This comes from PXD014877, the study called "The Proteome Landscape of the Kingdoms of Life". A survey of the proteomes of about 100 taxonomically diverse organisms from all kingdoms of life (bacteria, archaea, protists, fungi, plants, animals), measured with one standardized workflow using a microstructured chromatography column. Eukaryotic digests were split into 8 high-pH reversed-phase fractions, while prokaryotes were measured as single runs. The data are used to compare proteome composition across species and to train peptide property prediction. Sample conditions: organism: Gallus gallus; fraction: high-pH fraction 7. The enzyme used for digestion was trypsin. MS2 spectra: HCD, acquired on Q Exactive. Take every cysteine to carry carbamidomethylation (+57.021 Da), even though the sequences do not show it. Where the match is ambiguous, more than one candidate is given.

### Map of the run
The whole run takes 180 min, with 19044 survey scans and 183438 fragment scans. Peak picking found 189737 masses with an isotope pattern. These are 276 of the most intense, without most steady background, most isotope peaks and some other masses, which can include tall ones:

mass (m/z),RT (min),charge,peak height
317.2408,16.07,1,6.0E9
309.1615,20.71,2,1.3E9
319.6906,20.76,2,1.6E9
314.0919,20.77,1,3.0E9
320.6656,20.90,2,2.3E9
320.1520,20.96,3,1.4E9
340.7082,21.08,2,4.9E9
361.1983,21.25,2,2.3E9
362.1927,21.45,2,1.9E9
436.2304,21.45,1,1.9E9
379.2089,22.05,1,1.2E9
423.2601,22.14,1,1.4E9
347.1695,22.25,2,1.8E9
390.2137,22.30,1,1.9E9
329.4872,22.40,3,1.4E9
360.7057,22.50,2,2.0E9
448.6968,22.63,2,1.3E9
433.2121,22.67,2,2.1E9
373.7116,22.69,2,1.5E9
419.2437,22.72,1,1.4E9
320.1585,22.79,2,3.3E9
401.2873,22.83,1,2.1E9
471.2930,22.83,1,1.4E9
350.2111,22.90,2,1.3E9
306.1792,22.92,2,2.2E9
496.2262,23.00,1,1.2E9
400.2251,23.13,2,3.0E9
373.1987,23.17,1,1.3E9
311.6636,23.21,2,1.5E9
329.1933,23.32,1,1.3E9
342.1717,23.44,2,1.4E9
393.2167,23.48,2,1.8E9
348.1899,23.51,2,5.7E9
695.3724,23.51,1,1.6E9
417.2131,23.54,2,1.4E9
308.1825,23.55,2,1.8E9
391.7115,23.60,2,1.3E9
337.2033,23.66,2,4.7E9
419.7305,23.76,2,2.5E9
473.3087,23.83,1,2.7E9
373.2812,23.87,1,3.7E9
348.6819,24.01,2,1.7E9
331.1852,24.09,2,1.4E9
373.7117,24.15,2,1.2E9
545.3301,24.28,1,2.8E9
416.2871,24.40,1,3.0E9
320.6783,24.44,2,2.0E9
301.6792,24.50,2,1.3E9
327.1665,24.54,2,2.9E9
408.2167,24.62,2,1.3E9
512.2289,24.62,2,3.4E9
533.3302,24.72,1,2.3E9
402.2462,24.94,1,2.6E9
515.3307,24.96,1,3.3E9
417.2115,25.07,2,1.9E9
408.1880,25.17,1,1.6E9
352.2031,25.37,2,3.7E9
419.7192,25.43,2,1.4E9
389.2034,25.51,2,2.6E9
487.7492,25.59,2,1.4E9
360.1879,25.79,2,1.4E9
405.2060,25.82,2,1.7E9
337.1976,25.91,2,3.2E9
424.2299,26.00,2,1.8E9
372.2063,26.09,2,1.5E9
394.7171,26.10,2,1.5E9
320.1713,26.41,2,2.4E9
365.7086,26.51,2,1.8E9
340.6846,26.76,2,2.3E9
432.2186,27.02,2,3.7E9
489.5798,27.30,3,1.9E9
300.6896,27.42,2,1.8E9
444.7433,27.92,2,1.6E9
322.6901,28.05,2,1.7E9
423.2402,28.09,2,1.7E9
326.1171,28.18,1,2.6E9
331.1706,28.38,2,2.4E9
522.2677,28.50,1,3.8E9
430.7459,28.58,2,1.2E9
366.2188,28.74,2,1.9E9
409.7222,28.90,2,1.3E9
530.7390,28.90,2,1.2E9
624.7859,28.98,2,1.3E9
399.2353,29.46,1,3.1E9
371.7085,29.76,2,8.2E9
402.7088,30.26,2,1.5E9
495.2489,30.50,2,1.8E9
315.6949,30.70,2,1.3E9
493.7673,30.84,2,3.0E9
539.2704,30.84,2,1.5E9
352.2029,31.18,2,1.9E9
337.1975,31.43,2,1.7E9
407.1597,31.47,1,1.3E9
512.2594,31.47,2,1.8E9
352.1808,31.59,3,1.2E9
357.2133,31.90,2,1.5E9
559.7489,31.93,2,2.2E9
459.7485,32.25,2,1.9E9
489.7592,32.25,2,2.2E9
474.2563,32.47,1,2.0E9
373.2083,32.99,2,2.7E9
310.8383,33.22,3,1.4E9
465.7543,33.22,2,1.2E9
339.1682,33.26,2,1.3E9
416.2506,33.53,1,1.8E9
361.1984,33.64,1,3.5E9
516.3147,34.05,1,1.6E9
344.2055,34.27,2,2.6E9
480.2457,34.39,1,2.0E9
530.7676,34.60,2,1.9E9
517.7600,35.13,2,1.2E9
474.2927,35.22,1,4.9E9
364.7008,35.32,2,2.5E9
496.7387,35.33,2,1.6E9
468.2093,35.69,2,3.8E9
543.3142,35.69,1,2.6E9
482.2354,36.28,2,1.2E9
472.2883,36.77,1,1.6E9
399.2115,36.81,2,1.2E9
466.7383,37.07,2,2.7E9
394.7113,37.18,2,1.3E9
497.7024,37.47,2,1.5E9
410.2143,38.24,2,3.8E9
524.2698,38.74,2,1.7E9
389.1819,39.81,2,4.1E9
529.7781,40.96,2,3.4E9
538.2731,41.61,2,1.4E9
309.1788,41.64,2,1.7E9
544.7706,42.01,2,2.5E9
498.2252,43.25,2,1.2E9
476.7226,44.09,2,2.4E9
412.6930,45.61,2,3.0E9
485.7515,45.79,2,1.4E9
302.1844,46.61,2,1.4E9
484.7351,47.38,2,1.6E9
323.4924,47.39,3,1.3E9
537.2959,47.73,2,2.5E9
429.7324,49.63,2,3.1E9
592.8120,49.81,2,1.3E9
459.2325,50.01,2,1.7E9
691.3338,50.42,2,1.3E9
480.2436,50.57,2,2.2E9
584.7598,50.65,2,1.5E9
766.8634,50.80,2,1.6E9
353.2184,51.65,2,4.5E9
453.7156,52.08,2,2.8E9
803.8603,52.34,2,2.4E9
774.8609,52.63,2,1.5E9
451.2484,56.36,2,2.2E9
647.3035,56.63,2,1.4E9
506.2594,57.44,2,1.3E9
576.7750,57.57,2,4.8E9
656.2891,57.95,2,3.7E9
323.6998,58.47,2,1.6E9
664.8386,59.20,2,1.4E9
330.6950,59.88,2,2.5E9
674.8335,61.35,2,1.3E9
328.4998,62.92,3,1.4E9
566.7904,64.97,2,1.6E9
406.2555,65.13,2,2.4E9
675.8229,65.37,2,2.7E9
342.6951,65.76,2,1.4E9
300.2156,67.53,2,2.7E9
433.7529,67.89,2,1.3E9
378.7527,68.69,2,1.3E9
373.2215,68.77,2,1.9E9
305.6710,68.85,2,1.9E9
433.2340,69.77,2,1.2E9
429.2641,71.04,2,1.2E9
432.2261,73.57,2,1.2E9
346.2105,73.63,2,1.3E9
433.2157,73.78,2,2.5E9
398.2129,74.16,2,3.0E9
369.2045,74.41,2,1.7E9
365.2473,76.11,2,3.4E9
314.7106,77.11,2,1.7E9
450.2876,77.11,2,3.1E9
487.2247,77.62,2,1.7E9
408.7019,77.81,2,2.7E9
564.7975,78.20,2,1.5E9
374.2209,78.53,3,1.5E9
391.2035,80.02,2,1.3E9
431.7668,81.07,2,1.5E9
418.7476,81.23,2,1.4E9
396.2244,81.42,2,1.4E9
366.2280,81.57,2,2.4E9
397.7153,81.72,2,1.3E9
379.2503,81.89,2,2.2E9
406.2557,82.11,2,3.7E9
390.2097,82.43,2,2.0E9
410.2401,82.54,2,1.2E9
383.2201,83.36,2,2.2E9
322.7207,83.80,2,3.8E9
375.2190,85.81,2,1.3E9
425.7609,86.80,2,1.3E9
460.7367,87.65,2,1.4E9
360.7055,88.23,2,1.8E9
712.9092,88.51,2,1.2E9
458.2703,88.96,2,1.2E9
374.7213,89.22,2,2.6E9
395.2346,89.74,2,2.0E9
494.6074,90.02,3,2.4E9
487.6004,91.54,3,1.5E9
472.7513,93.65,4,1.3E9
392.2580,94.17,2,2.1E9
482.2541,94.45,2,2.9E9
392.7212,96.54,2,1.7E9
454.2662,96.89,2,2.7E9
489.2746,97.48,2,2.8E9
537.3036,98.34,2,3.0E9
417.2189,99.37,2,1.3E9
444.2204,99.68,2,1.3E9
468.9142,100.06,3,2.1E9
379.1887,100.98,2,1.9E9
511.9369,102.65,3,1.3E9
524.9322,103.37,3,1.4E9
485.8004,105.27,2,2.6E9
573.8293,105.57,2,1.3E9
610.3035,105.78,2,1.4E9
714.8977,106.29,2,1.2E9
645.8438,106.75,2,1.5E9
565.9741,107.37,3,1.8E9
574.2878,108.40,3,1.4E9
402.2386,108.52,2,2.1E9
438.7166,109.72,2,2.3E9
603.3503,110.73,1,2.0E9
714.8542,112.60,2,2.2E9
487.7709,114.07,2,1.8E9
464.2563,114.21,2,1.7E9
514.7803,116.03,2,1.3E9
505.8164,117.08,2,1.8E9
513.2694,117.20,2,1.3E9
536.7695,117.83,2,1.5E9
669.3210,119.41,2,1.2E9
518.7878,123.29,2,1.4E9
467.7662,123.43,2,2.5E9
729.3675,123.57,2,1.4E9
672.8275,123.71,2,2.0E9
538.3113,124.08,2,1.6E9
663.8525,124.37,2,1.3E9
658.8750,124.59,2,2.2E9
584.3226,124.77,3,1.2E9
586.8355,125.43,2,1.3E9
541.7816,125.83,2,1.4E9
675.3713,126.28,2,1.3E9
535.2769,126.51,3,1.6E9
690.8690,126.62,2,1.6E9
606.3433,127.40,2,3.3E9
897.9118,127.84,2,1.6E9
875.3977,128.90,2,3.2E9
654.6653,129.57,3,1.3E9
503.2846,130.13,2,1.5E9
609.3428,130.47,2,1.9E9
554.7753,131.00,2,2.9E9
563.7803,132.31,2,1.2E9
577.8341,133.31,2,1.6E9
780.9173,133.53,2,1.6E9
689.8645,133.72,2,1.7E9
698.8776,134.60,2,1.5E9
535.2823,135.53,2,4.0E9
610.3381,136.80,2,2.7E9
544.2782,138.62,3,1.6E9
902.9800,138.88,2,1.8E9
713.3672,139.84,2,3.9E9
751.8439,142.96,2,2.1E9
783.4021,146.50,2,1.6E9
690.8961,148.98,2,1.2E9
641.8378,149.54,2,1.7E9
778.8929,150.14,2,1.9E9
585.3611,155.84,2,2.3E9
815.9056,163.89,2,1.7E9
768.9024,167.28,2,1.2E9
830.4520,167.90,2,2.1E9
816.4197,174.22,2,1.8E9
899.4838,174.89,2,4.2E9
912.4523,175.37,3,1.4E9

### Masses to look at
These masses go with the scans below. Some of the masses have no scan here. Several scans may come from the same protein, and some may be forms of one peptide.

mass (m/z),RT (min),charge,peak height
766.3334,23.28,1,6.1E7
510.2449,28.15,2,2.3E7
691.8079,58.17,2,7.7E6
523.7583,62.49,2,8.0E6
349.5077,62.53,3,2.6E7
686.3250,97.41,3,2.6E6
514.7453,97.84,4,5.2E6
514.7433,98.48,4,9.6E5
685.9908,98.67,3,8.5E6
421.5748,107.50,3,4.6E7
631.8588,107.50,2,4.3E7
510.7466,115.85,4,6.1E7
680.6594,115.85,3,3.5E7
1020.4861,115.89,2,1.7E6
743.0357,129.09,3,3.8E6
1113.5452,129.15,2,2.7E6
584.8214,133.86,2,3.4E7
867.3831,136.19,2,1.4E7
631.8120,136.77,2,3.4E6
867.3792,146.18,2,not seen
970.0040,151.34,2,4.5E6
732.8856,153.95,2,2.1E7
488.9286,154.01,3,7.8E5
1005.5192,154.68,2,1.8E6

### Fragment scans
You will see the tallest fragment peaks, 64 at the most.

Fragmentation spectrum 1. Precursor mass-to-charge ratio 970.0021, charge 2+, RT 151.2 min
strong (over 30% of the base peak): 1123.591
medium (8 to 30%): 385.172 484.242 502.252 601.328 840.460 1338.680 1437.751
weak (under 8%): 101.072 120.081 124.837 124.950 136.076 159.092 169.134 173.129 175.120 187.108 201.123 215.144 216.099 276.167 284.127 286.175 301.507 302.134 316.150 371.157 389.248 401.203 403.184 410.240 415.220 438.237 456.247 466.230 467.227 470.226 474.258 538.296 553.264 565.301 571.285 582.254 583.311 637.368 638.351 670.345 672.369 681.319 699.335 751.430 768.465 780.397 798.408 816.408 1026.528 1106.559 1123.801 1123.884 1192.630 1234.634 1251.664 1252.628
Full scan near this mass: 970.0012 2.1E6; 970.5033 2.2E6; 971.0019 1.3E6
Peak annotations: 101.072 is immonium Q | 159.092 is immonium W | 173.129 is a(2) | 175.120 is y(1) | 187.108 is SV internal | 201.123 is b(2) | 216.099 is SQ internal | 276.167 is y(2) | 284.127 is APD internal | 286.175 is SVV internal | 302.134 is DSV internal | 316.150 is b(3) | 385.172 is b(4)-H2O | 389.248 is y(3) | 401.203 is DSVV internal | 403.184 is b(4) | 415.220 is LDSV internal | 474.258 is a(5) | 484.242 is b(5)-H2O | 502.252 is b(5) | 565.301 is PAAPDI internal | 583.311 is b(6)-H2O | 601.328 is b(6) | 670.345 is b(7)-H2O | 672.369 is y(6) | 798.408 is b(8)-H2O | 816.408 is b(8) | 840.460 is y(8) | 1026.528 is y(9) | 1106.559 is y(10)-NH3 | 1123.591 is y(10) | 1234.634 is y(11)-NH3 | 1251.664 is y(11) | 1338.680 is b(13) | 1437.751 is y(13)
Rank 1: SLDSVVSQPWPAAPDITR, probability 99%
Protein: Enhancer of mRNA-decapping protein 4 (EDC4, A0A1D5P1Q3)

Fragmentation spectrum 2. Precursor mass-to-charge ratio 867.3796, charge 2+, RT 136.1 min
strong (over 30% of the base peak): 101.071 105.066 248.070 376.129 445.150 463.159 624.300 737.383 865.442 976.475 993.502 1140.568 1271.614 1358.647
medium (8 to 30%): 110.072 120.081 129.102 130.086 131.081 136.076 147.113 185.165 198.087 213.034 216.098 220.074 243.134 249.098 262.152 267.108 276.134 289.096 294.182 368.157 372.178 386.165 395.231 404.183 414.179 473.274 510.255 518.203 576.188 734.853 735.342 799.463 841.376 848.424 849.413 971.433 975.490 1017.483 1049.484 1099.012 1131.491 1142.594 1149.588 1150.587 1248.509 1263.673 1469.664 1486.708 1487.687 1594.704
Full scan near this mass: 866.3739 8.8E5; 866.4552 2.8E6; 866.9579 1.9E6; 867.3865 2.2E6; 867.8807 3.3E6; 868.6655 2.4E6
Peak annotations: 101.071 is immonium Q | 120.081 is immonium F | 129.102 is y(1)-H2O | 130.086 is y(1)-NH3 | 147.113 is y(1) | 198.087 is QS-H2O internal | 216.098 is QS internal | 220.074 is a(2) | 248.070 is b(2) | 276.134 is FQ internal | 289.096 is CQ internal | 294.182 is y(2) | 376.129 is b(3) | 395.231 is y(3) | 445.150 is b(4)-H2O | 463.159 is b(4) | 510.255 is y(4) | 576.188 is b(5)-H2O | 624.300 is y(5) | 734.853 is y(12)-H2O++ | 735.342 is y(12)-NH3++ | 737.383 is y(6) | 848.424 is y(7)-NH3 | 865.442 is y(7) | 975.490 is y(8)-H2O | 976.475 is y(8)-NH3 | 993.502 is y(8) | 1140.568 is y(9) | 1271.614 is y(10) | 1358.647 is y(11) | 1469.664 is y(12)-NH3 | 1486.708 is y(12)
Rank 1: SCQSMFQQINDTFK, probability 90%
Protein: Enhancer of mRNA-decapping protein 4 (EDC4, A0A1D5P1Q3)

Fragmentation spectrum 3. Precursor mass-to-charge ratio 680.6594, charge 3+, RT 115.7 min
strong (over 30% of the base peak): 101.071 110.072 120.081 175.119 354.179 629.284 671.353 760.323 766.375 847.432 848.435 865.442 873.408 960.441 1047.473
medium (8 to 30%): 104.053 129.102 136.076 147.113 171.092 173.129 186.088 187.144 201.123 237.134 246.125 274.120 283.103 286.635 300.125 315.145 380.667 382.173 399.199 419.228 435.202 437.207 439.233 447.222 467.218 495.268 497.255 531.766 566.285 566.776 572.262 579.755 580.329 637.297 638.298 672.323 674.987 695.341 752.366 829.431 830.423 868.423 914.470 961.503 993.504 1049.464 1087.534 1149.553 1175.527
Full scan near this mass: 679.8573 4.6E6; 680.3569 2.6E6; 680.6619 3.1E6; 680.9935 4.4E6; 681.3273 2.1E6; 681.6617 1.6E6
Peak annotations: 101.071 is immonium Q | 104.053 is immonium M | 110.072 is immonium H | 173.129 is SL-CO internal | 175.119 is y(1) | 187.144 is a(2) | 201.123 is SL internal | 286.635 is y(4)++ | 315.145 is y(5)++ | 380.667 is y(6)++ | 435.202 is y(3) | 437.207 is y(7)++ | 497.255 is b(9)++ | 531.766 is b(10)-H2O++ | 572.262 is y(4) | 579.755 is y(10)-NH3++ | 629.284 is y(5) | 674.987 is precursor-NH3+++ | 695.341 is b(6) | 760.323 is y(6) | 766.375 is b(7) | 847.432 is b(8)-H2O | 865.442 is b(8) | 873.408 is y(7) | 960.441 is y(8) | 993.504 is b(9) | 1047.473 is y(9) | 1149.553 is b(11)-H2O | 1175.527 is y(10)
Rank 1: LTDHLDAVQSSLMGHMER, probability 99%
Protein: Enhancer of mRNA-decapping protein 4 (EDC4, A0A1D5P1Q3)

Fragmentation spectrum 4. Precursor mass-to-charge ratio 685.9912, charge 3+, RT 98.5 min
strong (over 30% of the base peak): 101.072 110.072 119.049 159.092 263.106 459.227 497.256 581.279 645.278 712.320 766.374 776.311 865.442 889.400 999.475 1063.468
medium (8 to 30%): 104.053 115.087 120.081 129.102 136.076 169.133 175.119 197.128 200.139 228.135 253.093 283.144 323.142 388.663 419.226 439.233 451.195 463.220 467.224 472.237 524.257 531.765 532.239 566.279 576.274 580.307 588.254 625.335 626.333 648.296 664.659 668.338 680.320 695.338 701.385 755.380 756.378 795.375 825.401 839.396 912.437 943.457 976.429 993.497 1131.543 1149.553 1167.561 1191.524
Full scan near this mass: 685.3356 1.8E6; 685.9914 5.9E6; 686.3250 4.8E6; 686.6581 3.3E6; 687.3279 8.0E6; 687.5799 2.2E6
Against scan 3, this peptide measures about 16.00 Da heavier. Shared peaks include scan 3's b(6), b(7), b(8), b(9), b(9)++ and y(1). Moved by the same mass, divided by the ion's charge: scan 3's y(3) to 451.195, y(4) to 588.254, y(5) to 645.278, y(5)++ to 323.142, y(6) to 776.311.
Peak annotations: 101.072 is immonium Q | 104.053 is immonium M | 110.072 is immonium H | 175.119 is y(1) | 197.128 is b(2)-H2O | 200.139 is VQ-CO internal | 228.135 is VQ internal | 253.093 is DH internal | 323.142 is y(5)++ | 388.663 is y(6)++ | 439.233 is a(4) | 451.195 is y(3) | 467.224 is b(4) | 497.256 is b(9)++ | 524.257 is y(4)-CH4SO | 531.765 is b(10)-H2O++ | 532.239 is y(9)++ | 576.274 is y(15)+++ | 580.307 is b(5) | 581.279 is y(5)-CH4SO | 588.254 is y(4) | 645.278 is y(5) | 648.296 is y(17)+++ | 664.659 is precursor-CH4SO+++ | 680.320 is precursor-NH3+++ | 695.338 is b(6) | 712.320 is y(6)-CH4SO | 766.374 is b(7) | 776.311 is y(6) | 795.375 is y(14)++ | 825.401 is y(7)-CH4SO | 865.442 is b(8) | 889.400 is y(7) | 912.437 is y(8)-CH4SO | 976.429 is y(8) | 993.497 is b(9) | 1063.468 is y(9) | 1149.553 is b(11)-H2O | 1167.561 is b(11) | 1191.524 is y(10)
Rank 1: LTDHLDAVQSSLMGHM(+15.99)ER, probability 99%
Protein: Enhancer of mRNA-decapping protein 4 (EDC4, A0A1D5P1Q3)

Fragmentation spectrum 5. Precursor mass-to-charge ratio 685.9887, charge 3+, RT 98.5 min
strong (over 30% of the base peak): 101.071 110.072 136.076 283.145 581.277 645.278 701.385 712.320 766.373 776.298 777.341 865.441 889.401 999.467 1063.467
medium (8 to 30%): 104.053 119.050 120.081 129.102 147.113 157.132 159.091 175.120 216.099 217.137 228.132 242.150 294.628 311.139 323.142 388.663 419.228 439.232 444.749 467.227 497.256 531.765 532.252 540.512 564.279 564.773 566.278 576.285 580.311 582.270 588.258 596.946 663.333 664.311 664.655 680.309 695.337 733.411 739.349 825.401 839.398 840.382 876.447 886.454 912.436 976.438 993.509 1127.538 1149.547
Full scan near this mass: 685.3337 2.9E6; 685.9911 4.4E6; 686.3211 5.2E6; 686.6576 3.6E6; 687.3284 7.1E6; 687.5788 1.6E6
Same precursor as scan 4 and at about the same time. Shared peaks include scan 4's y(1), y(4), y(5), y(5)++, y(6)++, y(7), y(8) and y(9).
Peak annotations: 101.071 is immonium Q | 104.053 is immonium M | 110.072 is immonium H | 175.120 is y(1) | 294.628 is y(4)++ | 323.142 is y(5)++ | 388.663 is y(6)++ | 439.232 is a(4) | 467.227 is b(4) | 497.256 is b(9)++ | 531.765 is b(10)-H2O++ | 532.252 is b(10)-NH3++ | 580.311 is b(5) | 581.277 is y(5)-CH4SO | 588.258 is y(4) | 645.278 is y(5) | 664.655 is precursor-CH4SO+++ | 680.309 is precursor-NH3+++ | 695.337 is b(6) | 712.320 is y(6)-CH4SO | 766.373 is b(7) | 825.401 is y(7)-CH4SO | 865.441 is b(8) | 889.401 is y(7) | 912.436 is y(8)-CH4SO | 976.438 is y(8) | 993.509 is b(9) | 999.467 is y(9)-CH4SO | 1063.467 is y(9) | 1149.547 is b(11)-H2O
Rank 1: LTDHLDAVQSSLMGHM(+15.99)ER, probability 99%
Protein: Enhancer of mRNA-decapping protein 4 (EDC4, A0A1D5P1Q3)

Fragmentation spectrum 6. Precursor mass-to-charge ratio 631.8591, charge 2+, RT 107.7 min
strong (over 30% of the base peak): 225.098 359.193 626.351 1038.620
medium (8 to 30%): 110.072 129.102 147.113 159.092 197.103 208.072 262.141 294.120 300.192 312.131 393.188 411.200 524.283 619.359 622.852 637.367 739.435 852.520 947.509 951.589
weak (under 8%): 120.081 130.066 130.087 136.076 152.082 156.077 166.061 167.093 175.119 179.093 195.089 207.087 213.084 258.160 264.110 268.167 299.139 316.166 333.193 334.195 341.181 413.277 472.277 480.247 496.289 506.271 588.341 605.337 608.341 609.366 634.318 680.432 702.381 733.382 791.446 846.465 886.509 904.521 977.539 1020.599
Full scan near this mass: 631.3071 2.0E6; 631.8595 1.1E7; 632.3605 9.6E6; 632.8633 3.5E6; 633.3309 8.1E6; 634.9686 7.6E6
Peak annotations: 110.072 is immonium H | 129.102 is y(1)-H2O | 130.087 is y(1)-NH3 | 147.113 is y(1) | 197.103 is a(2) | 207.087 is b(2)-H2O | 225.098 is b(2) | 262.141 is y(2) | 268.167 is IPG internal | 294.120 is b(3)-H2O | 300.192 is SVL internal | 312.131 is b(3) | 341.181 is y(3)-H2O | 359.193 is y(3) | 393.188 is b(4)-H2O | 411.200 is b(4) | 413.277 is SVLI internal | 472.277 is y(4) | 480.247 is PGLPD internal | 496.289 is a(5) | 506.271 is b(5)-H2O | 524.283 is b(5) | 588.341 is y(11)++ | 608.341 is y(6)-H2O | 619.359 is b(6)-H2O | 622.852 is precursor-H2O++ | 626.351 is y(6) | 637.367 is b(6) | 739.435 is y(7) | 791.446 is b(8) | 852.520 is y(8) | 886.509 is b(9)-H2O | 904.521 is b(9) | 951.589 is y(9) | 1038.620 is y(10)
Rank 1: SHSVLIPGLPDK, probability 99%
Protein: Enhancer of mRNA-decapping protein 4 (EDC4, A0A1D5P1Q3)

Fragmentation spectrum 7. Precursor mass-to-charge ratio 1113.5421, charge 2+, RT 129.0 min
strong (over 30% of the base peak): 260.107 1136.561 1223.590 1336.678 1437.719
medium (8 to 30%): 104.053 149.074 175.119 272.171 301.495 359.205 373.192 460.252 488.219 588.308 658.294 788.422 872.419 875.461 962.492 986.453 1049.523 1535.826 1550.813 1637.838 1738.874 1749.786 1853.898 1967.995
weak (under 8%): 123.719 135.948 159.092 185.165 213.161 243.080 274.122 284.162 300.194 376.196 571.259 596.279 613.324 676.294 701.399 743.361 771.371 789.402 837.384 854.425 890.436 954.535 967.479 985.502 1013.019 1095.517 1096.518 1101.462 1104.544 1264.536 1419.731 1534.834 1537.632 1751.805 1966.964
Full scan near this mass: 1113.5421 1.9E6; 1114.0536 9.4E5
Peak annotations: 104.053 is immonium M | 175.119 is y(1) | 243.080 is b(2)-NH3 | 260.107 is b(2) | 272.171 is y(2) | 359.205 is y(3) | 373.192 is b(3) | 460.252 is y(4) | 488.219 is b(4) | 571.259 is b(5)-H2O | 588.308 is y(5) | 658.294 is b(6)-H2O | 676.294 is b(6) | 701.399 is y(6) | 771.371 is b(7)-H2O | 788.422 is y(7) | 872.419 is b(8)-H2O | 875.461 is y(8) | 890.436 is b(8) | 962.492 is y(9) | 985.502 is b(9)-H2O | 1049.523 is y(10) | 1104.544 is precursor-H2O++ | 1136.561 is y(11) | 1223.590 is y(12) | 1336.678 is y(13) | 1419.731 is y(14)-H2O | 1437.719 is y(14) | 1550.813 is y(15) | 1637.838 is y(16) | 1738.874 is y(17) | 1853.898 is y(18) | 1966.964 is y(19)
Rank 1: MQLDTSLTLSSSSSSLQTSPR, probability 90%
Protein: Enhancer of mRNA-decapping protein 4 (EDC4, A0A1D5P1Q3)

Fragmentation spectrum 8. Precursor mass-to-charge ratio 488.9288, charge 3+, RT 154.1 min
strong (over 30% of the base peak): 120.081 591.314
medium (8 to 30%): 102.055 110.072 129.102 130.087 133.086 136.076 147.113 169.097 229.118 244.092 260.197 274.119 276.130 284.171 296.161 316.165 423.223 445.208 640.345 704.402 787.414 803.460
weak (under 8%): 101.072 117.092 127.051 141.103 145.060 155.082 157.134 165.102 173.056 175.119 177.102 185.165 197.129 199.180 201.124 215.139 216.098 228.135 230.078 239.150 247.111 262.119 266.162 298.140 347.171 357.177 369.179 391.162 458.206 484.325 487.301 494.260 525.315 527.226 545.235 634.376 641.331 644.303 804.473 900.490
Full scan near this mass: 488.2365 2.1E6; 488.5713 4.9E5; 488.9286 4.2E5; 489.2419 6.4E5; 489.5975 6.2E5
Peak annotations: 101.072 is immonium Q | 102.055 is a(1) | 120.081 is immonium F | 129.102 is y(1)-H2O | 130.087 is y(1)-NH3 | 141.103 is PA-CO internal | 147.113 is y(1) | 169.097 is PA internal | 216.098 is QS internal | 296.161 is y(5)++ | 316.165 is PAF internal | 347.171 is AFQ internal | 423.223 is y(3) | 445.208 is PAFE internal | 458.206 is b(4)-H2O | 494.260 is y(4) | 545.235 is b(5)-H2O | 591.314 is y(5) | 644.303 is b(6)-H2O | 704.402 is y(6) | 803.460 is y(7)
Rank 1: EAFQSVVLPAFEK, probability 99%
Protein: Enhancer of mRNA-decapping protein 4 (EDC4, A0A1D5P1Q3)
Likely co-fragmented peptide: DGFNELFDQLHK [z=3] - 173.056 is b(2) | 284.171 is y(2) | 525.315 is y(4) | 640.345 is y(5) | 787.414 is y(6) | 900.490 is y(7)

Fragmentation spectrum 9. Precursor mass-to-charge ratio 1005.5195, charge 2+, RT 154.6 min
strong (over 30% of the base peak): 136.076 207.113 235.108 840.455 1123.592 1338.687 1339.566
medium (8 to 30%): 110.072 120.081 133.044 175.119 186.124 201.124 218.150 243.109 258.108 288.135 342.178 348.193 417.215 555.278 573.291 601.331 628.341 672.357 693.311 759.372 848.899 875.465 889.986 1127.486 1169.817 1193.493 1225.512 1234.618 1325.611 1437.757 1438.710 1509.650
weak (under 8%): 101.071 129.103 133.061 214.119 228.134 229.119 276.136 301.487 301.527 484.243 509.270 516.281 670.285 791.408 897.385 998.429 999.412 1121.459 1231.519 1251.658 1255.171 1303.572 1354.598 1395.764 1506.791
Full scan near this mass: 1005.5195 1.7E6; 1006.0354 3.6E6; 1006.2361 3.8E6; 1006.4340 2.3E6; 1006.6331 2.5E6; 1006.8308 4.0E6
Relative to scan 1, the neutral mass is about 71.03 Da heavier. Shared peaks include scan 1's y(1), y(8), y(10), y(11) and y(13). Shifted by that mass: scan 1's b(5) to 573.291 (b(6) here), b(6) to 672.357 (b(7) here).
Peak annotations: 101.071 is immonium Q | 175.119 is y(1) | 555.278 is b(6)-H2O | 573.291 is b(6) | 601.331 is y(5) | 672.357 is b(7) | 840.455 is y(8) | 1123.592 is y(10) | 1234.618 is y(11)-NH3 | 1251.658 is y(11) | 1338.687 is b(13) | 1437.757 is y(13)
Rank 1: ASLDSVVSQPWPAAPDITR, probability 90%
Protein: Enhancer of mRNA-decapping protein 4 (EDC4, A0A1D5P1Q3)

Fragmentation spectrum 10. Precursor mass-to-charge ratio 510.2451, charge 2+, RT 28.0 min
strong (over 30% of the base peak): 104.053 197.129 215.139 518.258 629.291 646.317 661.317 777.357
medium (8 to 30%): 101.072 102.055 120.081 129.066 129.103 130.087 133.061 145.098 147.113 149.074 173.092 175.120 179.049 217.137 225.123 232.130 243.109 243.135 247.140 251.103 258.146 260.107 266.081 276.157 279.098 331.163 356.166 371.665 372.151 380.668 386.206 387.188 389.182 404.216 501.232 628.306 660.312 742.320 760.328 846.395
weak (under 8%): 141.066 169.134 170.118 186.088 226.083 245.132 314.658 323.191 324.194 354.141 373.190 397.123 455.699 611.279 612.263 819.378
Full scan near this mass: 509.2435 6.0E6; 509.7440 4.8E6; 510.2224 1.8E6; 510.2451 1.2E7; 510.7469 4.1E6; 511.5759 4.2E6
Peak annotations: 101.072 is immonium Q | 102.055 is a(1) | 104.053 is immonium M | 129.103 is y(1)-H2O | 130.087 is y(1)-NH3 | 147.113 is y(1) | 215.139 is a(2) | 217.137 is LM-CO internal | 225.123 is b(2)-H2O | 243.109 is QN internal | 243.135 is b(2) | 245.132 is LM internal | 258.146 is y(2)-H2O | 260.107 is MQ internal | 276.157 is y(2) | 314.658 is y(5)-H2O++ | 354.141 is NQE-H2O internal | 356.166 is b(3)-H2O | 372.151 is NQE internal | 373.190 is LMQ internal | 380.668 is y(6)-NH3++ | 386.206 is y(3)-H2O | 387.188 is y(3)-NH3 | 389.182 is y(6)++ | 404.216 is y(3) | 518.258 is y(4) | 628.306 is y(5)-H2O | 629.291 is y(5)-NH3 | 646.317 is y(5) | 760.328 is y(6)-NH3 | 777.357 is y(6)
Rank 1: ELMQNQEK, probability 99%
Protein: Enhancer of mRNA-decapping protein 4 (EDC4, A0A1D5P1Q3)

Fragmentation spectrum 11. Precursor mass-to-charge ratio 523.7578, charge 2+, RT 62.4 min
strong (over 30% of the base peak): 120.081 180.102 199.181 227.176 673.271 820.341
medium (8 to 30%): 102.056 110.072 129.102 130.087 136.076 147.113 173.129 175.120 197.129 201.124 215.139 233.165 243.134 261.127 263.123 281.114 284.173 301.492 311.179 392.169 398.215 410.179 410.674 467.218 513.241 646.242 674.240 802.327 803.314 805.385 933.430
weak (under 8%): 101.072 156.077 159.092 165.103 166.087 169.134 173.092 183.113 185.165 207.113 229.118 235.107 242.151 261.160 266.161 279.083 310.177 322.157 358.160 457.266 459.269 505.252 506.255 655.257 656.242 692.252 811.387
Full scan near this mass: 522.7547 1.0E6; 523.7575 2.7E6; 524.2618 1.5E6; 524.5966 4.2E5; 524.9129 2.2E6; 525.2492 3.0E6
Peak annotations: 110.072 is immonium H | 120.081 is immonium F | 129.102 is y(1)-H2O | 130.087 is y(1)-NH3 | 147.113 is y(1) | 199.181 is a(2) | 227.176 is b(2) | 233.165 is LF-CO internal | 261.160 is LF internal | 266.161 is y(2)-H2O | 284.173 is y(2) | 398.215 is y(3) | 410.674 is y(6)++ | 467.218 is y(7)++ | 513.241 is y(4) | 655.257 is y(5)-H2O | 656.242 is y(5)-NH3 | 673.271 is y(5) | 802.327 is y(6)-H2O | 803.314 is y(6)-NH3 | 820.341 is y(6) | 933.430 is y(7)
Rank 1: LLFCDNHK, probability 99%
Protein: Enhancer of mRNA-decapping protein 4 (EDC4, A0A1D5P1Q3)

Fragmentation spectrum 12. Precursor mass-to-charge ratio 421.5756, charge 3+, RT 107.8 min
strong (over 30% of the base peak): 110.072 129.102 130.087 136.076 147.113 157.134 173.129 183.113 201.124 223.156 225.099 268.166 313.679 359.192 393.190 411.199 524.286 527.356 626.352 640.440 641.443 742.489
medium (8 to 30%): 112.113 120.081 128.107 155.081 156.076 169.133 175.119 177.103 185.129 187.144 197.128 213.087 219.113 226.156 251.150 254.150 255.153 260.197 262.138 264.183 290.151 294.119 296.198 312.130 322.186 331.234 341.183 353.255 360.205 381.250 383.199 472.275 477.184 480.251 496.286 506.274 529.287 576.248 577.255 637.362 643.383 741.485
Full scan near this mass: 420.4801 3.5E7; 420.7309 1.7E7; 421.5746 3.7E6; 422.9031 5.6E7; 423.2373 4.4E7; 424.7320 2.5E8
Same neutral mass as scan 6, at another charge and at about the same time. Shared peaks include scan 6's b(4), b(5), b(6), y(1), y(2), y(3), y(4) and y(6).
Peak annotations: 110.072 is immonium H | 129.102 is y(1)-H2O | 130.087 is y(1)-NH3 | 147.113 is y(1) | 225.099 is b(2) | 262.138 is y(2) | 268.166 is IPG internal | 294.119 is b(3)-H2O | 312.130 is b(3) | 313.679 is y(6)++ | 341.183 is y(3)-H2O | 359.192 is y(3) | 381.250 is LIPG internal | 393.190 is b(4)-H2O | 411.199 is b(4) | 472.275 is y(4) | 496.286 is a(5) | 506.274 is b(5)-H2O | 524.286 is b(5) | 626.352 is y(6) | 637.362 is b(6)
Rank 1: SHSVLIPGLPDK, probability 99%
Protein: Enhancer of mRNA-decapping protein 4 (EDC4, A0A1D5P1Q3)

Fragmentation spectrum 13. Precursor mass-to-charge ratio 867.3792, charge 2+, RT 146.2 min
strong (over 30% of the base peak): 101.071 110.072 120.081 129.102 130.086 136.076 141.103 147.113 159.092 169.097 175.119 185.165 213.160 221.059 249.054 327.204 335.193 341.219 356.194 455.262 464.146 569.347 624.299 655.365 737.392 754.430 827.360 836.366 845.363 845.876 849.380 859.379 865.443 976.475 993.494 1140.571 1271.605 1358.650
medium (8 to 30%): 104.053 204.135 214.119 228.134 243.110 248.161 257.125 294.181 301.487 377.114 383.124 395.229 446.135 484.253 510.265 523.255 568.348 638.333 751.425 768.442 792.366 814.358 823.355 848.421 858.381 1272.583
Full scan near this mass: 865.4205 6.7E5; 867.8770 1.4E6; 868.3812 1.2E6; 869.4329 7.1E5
Same precursor as scan 2, but 10 min later. Recurring here: that scan's y(3), y(5), y(6), y(7), y(8), y(9), y(10) and y(11).
Peak annotations: 101.071 is immonium Q | 104.053 is immonium M | 120.081 is immonium F | 129.102 is y(1)-H2O | 130.086 is y(1)-NH3 | 147.113 is y(1) | 294.181 is y(2) | 356.194 is QIN internal | 395.229 is y(3) | 446.135 is b(4)-NH3 | 484.253 is QQIN internal | 624.299 is y(5) | 737.392 is y(6) | 848.421 is y(7)-NH3 | 858.381 is precursor-H2O++ | 865.443 is y(7) | 976.475 is y(8)-NH3 | 993.494 is y(8) | 1140.571 is y(9) | 1271.605 is y(10) | 1358.650 is y(11)
Rank 1: SCQSMFQQINDTFK, probability 90%
Protein: Enhancer of mRNA-decapping protein 4 (EDC4, A0A1D5P1Q3)

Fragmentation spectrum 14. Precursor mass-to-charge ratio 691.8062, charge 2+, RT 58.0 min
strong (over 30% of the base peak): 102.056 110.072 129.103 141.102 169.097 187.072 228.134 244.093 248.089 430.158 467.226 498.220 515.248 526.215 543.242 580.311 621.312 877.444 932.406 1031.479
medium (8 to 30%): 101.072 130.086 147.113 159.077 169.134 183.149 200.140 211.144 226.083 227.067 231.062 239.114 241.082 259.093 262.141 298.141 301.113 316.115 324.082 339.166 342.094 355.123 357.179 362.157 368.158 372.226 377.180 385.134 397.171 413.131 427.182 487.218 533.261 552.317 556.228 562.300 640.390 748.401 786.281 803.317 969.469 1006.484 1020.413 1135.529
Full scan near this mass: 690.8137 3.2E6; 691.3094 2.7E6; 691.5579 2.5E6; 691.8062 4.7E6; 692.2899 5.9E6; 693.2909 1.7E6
Peak annotations: 102.056 is immonium E | 110.072 is immonium H | 231.062 is y(2)-NH3 | 239.114 is b(2) | 248.089 is y(2) | 298.141 is PAE internal | 368.158 is b(3) | 427.182 is PAEE internal | 467.226 is b(4) | 552.317 is a(5) | 556.228 is PAEEE internal | 562.300 is b(5)-H2O | 580.311 is b(5) | 748.401 is b(7) | 786.281 is y(7)-NH3 | 877.444 is b(8) | 1006.484 is b(9) | 1135.529 is b(10)
Rank 1: HTEVLPAEEEND, probability 99%
Protein: Enhancer of mRNA-decapping protein 4 (EDC4, A0A1D5P1Q3)

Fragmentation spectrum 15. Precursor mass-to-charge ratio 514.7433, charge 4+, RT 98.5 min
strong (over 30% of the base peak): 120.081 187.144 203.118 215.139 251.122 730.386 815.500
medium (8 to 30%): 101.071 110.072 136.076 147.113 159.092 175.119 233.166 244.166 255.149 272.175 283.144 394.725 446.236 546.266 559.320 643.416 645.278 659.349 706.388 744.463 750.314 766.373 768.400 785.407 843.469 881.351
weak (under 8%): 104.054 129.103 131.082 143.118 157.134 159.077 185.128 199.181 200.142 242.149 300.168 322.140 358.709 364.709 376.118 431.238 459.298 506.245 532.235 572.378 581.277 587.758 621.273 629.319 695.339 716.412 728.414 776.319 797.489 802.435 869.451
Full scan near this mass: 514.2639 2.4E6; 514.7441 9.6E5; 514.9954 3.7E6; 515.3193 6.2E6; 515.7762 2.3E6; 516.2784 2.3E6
The same neutral mass as scan 5, in a different charge state and at about the same time. Shared peaks include that scan's b(6), b(7), y(1) and y(5).
Peak annotations: 101.071 is immonium Q | 104.054 is immonium M | 110.072 is immonium H | 175.119 is y(1) | 187.144 is a(2) | 215.139 is b(2) | 532.235 is y(9)++ | 581.277 is y(5)-CH4SO | 587.758 is y(10)-NH3++ | 645.278 is y(5) | 695.339 is b(6) | 766.373 is b(7) | 776.319 is y(6)
Rank 1: LTDHLDAVQSSLMGHM(+15.99)ER, probability 85% or LTDHLDAVQSSLM(+15.99)GHMER, probability 5%
Protein: Enhancer of mRNA-decapping protein 4 (EDC4, A0A1D5P1Q3)

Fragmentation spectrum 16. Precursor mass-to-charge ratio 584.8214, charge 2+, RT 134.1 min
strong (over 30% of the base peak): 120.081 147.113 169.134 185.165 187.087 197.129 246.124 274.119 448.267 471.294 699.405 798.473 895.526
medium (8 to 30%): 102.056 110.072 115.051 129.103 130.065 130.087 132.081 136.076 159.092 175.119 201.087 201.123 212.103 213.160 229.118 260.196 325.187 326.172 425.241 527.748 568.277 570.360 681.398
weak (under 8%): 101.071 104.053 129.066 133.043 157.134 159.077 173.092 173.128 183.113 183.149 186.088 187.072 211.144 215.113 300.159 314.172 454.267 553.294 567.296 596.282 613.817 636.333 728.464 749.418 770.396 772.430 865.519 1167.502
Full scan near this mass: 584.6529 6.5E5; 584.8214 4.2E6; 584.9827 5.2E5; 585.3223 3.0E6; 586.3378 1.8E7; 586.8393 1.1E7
Peak annotations: 102.056 is immonium E | 129.103 is y(1)-H2O | 130.087 is y(1)-NH3 | 147.113 is y(1) | 159.092 is immonium W | 169.134 is PV-CO internal | 197.129 is PV internal | 201.123 is VE-CO internal | 212.103 is PN internal | 229.118 is VE internal | 246.124 is a(2) | 260.196 is y(2) | 274.119 is b(2) | 325.187 is PNI internal | 326.172 is PVE internal | 425.241 is PVEV internal | 448.267 is y(8)++ | 454.267 is y(4)-NH3 | 471.294 is y(4) | 570.360 is y(5) | 636.333 is PVEVPN internal | 681.398 is y(6)-H2O | 699.405 is y(6) | 798.473 is y(7) | 895.526 is y(8)
Rank 1: SWPVEVPNIK, probability 99%
Protein: Enhancer of mRNA-decapping protein 4 (EDC4, A0A1D5P1Q3)

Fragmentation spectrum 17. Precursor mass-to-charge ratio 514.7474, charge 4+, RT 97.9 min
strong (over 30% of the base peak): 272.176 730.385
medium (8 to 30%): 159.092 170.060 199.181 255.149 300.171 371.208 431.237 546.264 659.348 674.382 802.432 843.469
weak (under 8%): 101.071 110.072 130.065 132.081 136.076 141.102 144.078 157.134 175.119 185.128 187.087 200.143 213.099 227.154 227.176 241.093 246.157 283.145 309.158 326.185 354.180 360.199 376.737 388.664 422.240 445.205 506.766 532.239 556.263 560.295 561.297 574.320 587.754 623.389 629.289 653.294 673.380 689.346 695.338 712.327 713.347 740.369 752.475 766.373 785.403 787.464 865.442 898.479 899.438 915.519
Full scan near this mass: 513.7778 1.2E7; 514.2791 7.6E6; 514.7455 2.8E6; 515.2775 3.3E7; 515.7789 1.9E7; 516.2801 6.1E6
Same neutral mass as scan 4, in a different charge state. A modification may sit on another residue here, which would move the fragments between the two sites. Shared peaks include scan 4's b(6), b(7), b(8), y(1), y(6)++ and y(9)++.
Peak annotations: 101.071 is immonium Q | 110.072 is immonium H | 175.119 is y(1) | 388.664 is y(6)++ | 445.205 is y(7)++ | 532.239 is y(9)++ | 587.754 is y(10)-NH3++ | 629.289 is y(5) | 695.338 is b(6) | 766.373 is b(7) | 865.442 is b(8)
Rank 1: LTDHLDAVQSSLM(+15.99)GHMER, probability 85%
Protein: Enhancer of mRNA-decapping protein 4 (EDC4, A0A1D5P1Q3)
Likely co-fragmented peptide: WLAIDANAR [z=2] - 246.157 is y(2) | 300.171 is b(2) | 360.199 is y(3) | 371.208 is b(3) | 431.237 is y(4) | 546.264 is y(5) | 659.348 is y(6) | 730.385 is y(7) | 843.469 is y(8)

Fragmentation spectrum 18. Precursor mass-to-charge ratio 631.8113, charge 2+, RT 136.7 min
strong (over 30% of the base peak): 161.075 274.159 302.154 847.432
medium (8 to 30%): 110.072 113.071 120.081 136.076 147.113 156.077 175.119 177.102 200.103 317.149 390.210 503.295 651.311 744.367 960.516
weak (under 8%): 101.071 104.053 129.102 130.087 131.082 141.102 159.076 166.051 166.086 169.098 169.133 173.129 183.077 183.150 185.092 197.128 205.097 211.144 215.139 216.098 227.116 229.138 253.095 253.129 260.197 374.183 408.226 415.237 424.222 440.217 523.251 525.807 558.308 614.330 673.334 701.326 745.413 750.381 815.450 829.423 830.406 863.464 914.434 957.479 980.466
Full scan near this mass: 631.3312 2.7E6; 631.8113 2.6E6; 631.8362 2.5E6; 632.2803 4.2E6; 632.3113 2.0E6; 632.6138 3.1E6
Peak annotations: 110.072 is immonium H | 120.081 is immonium F | 156.077 is y(1) | 177.102 is a(2) | 205.097 is b(2) | 227.116 is y(2) | 374.183 is y(3) | 558.308 is y(5) | 673.334 is y(6) | 744.367 is y(7) | 957.479 is y(10)
Rank 1: GFTGGVADLAFAH, probability 90%
Protein: Enhancer of mRNA-decapping protein 4 (EDC4, A0A1D5P1Q3)

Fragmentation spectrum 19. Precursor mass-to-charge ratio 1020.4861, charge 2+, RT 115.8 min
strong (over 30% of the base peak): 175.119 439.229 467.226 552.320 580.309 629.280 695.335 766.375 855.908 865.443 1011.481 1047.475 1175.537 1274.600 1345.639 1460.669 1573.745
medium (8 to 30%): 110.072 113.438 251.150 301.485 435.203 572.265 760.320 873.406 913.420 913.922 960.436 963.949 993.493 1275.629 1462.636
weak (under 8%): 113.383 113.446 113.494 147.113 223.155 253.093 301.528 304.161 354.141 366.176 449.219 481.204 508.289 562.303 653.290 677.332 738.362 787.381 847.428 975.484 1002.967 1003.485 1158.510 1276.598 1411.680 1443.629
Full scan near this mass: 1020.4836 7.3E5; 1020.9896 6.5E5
Same neutral mass as scan 3, in a different charge state and at about the same time. Recurring here: that scan's y(3), y(4), y(5), y(6), y(7), y(8), y(9) and y(10).
Peak annotations: 110.072 is immonium H | 175.119 is y(1) | 223.155 is HL-CO internal | 251.150 is HL internal | 253.093 is DH internal | 304.161 is y(2) | 354.141 is TDH internal | 366.176 is DHL internal | 435.203 is y(3) | 439.229 is a(4) | 449.219 is b(4)-H2O | 467.226 is b(4) | 481.204 is DHLD internal | 562.303 is b(5)-H2O | 572.265 is y(4) | 580.309 is b(5) | 629.280 is y(5) | 677.332 is b(6)-H2O | 695.335 is b(6) | 760.320 is y(6) | 766.375 is b(7) | 787.381 is y(14)++ | 847.428 is b(8)-H2O | 855.908 is y(15)++ | 865.443 is b(8) | 873.406 is y(7) | 913.420 is y(16)++ | 913.922 is y(16)++ isotope | 960.436 is y(8) | 963.949 is y(17)++ | 975.484 is b(9)-H2O | 993.493 is b(9) | 1011.481 is precursor-H2O++ | 1047.475 is y(9) | 1158.510 is y(10)-NH3 | 1175.537 is y(10) | 1274.600 is y(11) | 1345.639 is y(12) | 1411.680 is b(13) | 1443.629 is y(13)-NH3 | 1460.669 is y(13) | 1573.745 is y(14)
Rank 1: LTDHLDAVQSSLMGHMER, probability 99%
Protein: Enhancer of mRNA-decapping protein 4 (EDC4, A0A1D5P1Q3)

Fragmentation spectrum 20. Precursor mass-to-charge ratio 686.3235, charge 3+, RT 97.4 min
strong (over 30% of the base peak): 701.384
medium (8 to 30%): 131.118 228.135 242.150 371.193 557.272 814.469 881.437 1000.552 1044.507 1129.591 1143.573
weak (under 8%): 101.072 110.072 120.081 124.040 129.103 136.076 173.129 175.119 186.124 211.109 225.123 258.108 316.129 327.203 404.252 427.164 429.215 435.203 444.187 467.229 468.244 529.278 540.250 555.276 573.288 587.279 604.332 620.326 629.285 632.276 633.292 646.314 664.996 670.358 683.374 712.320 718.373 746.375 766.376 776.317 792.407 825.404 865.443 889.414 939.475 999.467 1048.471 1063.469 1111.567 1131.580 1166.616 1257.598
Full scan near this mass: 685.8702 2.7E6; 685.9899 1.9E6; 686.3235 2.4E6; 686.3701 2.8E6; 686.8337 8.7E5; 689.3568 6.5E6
Peak annotations: 101.072 is immonium Q | 110.072 is immonium H | 175.119 is y(1) | 435.203 is y(3) | 467.229 is b(4) | 629.285 is y(5) | 712.320 is y(6)-CH4SO | 766.376 is b(7) | 776.317 is y(6) | 825.404 is y(7)-CH4SO | 865.443 is b(8) | 999.467 is y(9)-CH4SO | 1063.469 is y(9)
Rank 1: LTDHLDAVQSSLM(+15.99)GHMER picked at isotope +1, probability 90%
Protein: Enhancer of mRNA-decapping protein 4 (EDC4, A0A1D5P1Q3)

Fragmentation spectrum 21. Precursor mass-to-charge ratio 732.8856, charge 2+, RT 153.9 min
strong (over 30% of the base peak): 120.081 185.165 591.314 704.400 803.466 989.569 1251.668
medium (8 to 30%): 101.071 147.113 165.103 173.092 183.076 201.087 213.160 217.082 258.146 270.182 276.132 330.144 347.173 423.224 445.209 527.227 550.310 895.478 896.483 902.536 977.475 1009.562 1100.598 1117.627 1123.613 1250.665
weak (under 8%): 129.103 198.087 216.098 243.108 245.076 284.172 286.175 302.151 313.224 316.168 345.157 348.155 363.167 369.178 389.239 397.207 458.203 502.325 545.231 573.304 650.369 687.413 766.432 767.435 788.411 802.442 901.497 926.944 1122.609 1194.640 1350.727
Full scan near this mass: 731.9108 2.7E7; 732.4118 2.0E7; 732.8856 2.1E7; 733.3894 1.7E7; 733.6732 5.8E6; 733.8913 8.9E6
Same neutral mass as scan 8, at another charge and at about the same time. Recurring here: scan 8's y(1), y(3), y(5), y(6) and y(7).
Peak annotations: 101.071 is immonium Q | 120.081 is immonium F | 129.103 is y(1)-H2O | 147.113 is y(1) | 173.092 is a(2) | 183.076 is b(2)-H2O | 185.165 is VL-CO internal | 198.087 is QS-H2O internal | 201.087 is b(2) | 213.160 is VL internal | 216.098 is QS internal | 258.146 is y(2)-H2O | 286.175 is SVV internal | 316.168 is PAF internal | 330.144 is b(3)-H2O | 345.157 is FQS-H2O internal | 347.173 is AFQ internal | 348.155 is b(3) | 363.167 is FQS internal | 423.224 is y(3) | 445.209 is PAFE internal | 458.203 is b(4)-H2O | 545.231 is b(5)-H2O | 550.310 is y(10)-H2O++ | 573.304 is y(5)-H2O | 591.314 is y(5) | 704.400 is y(6) | 803.466 is y(7) | 902.536 is y(8) | 989.569 is y(9) | 1100.598 is y(10)-NH3 | 1117.627 is y(10)
Rank 1: EAFQSVVLPAFEK, probability 90%
Protein: Enhancer of mRNA-decapping protein 4 (EDC4, A0A1D5P1Q3)

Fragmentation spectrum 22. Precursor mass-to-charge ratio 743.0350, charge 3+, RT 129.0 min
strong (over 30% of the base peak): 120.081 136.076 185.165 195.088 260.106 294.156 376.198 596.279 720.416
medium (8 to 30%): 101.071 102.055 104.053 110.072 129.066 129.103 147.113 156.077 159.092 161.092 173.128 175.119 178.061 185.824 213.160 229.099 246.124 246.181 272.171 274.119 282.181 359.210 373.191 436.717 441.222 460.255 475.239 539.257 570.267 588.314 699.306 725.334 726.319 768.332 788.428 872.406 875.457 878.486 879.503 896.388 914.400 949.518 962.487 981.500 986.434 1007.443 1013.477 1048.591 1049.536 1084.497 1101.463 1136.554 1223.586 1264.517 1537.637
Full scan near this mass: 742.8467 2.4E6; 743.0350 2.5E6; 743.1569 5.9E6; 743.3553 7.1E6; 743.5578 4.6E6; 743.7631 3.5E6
Peak annotations: 101.071 is immonium Q | 104.053 is immonium M | 175.119 is y(1) | 260.106 is b(2) | 272.171 is y(2) | 373.191 is b(3) | 460.255 is y(4) | 588.314 is y(5) | 788.428 is y(7) | 875.457 is y(8) | 962.487 is y(9) | 1049.536 is y(10) | 1136.554 is y(11) | 1223.586 is y(12)
Rank 1: MQLDTSLTLSSSSSSLQTSPR picked at isotope +1, probability 99%
Protein: Enhancer of mRNA-decapping protein 4 (EDC4, A0A1D5P1Q3)

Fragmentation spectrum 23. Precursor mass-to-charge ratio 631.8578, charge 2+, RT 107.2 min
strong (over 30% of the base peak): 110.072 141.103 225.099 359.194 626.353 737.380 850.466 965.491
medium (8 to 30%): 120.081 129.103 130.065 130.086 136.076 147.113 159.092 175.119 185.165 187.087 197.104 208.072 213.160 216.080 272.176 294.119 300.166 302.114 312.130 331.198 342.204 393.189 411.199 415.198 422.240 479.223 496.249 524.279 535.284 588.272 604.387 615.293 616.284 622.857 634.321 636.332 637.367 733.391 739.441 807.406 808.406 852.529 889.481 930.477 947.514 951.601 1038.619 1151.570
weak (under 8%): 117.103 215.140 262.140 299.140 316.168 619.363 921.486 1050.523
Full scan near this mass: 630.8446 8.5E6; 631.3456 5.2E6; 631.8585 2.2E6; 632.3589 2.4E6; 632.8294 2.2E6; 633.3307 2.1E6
The same precursor as scan 6. The peaks in common include that scan's y(1), y(2), y(3), y(6), y(7), y(8), y(9) and y(10).
Peak annotations: 110.072 is immonium H | 129.103 is y(1)-H2O | 130.086 is y(1)-NH3 | 147.113 is y(1) | 197.104 is a(2) | 225.099 is b(2) | 262.140 is y(2) | 294.119 is b(3)-H2O | 312.130 is b(3) | 359.194 is y(3) | 393.189 is b(4)-H2O | 411.199 is b(4) | 524.279 is b(5) | 619.363 is b(6)-H2O | 622.857 is precursor-H2O++ | 626.353 is y(6) | 637.367 is b(6) | 739.441 is y(7) | 852.529 is y(8) | 951.601 is y(9) | 1038.619 is y(10)
Rank 1: SHSVLIPGLPDK, probability 99%
Protein: Enhancer of mRNA-decapping protein 4 (EDC4, A0A1D5P1Q3)

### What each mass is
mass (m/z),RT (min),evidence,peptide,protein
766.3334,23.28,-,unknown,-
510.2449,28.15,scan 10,ELMQNQEK,EDC4
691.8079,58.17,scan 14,HTEVLPAEEEND,EDC4
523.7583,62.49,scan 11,LLFCDNHK,EDC4
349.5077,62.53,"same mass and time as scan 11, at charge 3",LLFCDNHK,EDC4
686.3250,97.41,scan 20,LTDHLDAVQSSLM(+15.99)GHMER picked at isotope +1,EDC4
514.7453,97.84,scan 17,LTDHLDAVQSSLM(+15.99)GHMER,EDC4
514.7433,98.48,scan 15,LTDHLDAVQSSLMGHM(+15.99)ER (site uncertain),EDC4
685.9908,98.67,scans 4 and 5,LTDHLDAVQSSLMGHM(+15.99)ER,EDC4
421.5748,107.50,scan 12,SHSVLIPGLPDK,EDC4
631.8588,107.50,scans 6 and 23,SHSVLIPGLPDK,EDC4
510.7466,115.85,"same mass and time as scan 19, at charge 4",LTDHLDAVQSSLMGHMER,EDC4
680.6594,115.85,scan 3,LTDHLDAVQSSLMGHMER,EDC4
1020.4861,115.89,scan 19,LTDHLDAVQSSLMGHMER,EDC4
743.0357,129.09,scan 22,MQLDTSLTLSSSSSSLQTSPR picked at isotope +1,EDC4
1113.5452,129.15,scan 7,MQLDTSLTLSSSSSSLQTSPR,EDC4
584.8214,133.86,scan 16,SWPVEVPNIK,EDC4
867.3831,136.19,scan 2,SCQSMFQQINDTFK,EDC4
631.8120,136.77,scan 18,GFTGGVADLAFAH,EDC4
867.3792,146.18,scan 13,SCQSMFQQINDTFK,EDC4
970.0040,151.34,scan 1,SLDSVVSQPWPAAPDITR,EDC4
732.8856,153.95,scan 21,EAFQSVVLPAFEK,EDC4
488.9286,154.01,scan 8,EAFQSVVLPAFEK,EDC4
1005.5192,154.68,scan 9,ASLDSVVSQPWPAAPDITR,EDC4

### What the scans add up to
- Scans 1, 2, 3, 4, 5, 6, 7, 8, 9, 10, 11, 12, 13, 14, 15, 16, 17, 18, 19, 20, 21, 22 and 23: 12 peptides of Enhancer of mRNA-decapping protein 4 (EDC4, A0A1D5P1Q3). These scans cover residues 173-185, 277-286, 350-357, 434-441, 473-484, 650-682, 819-837, 977-994 and 1118-1144 of its 1403 residues.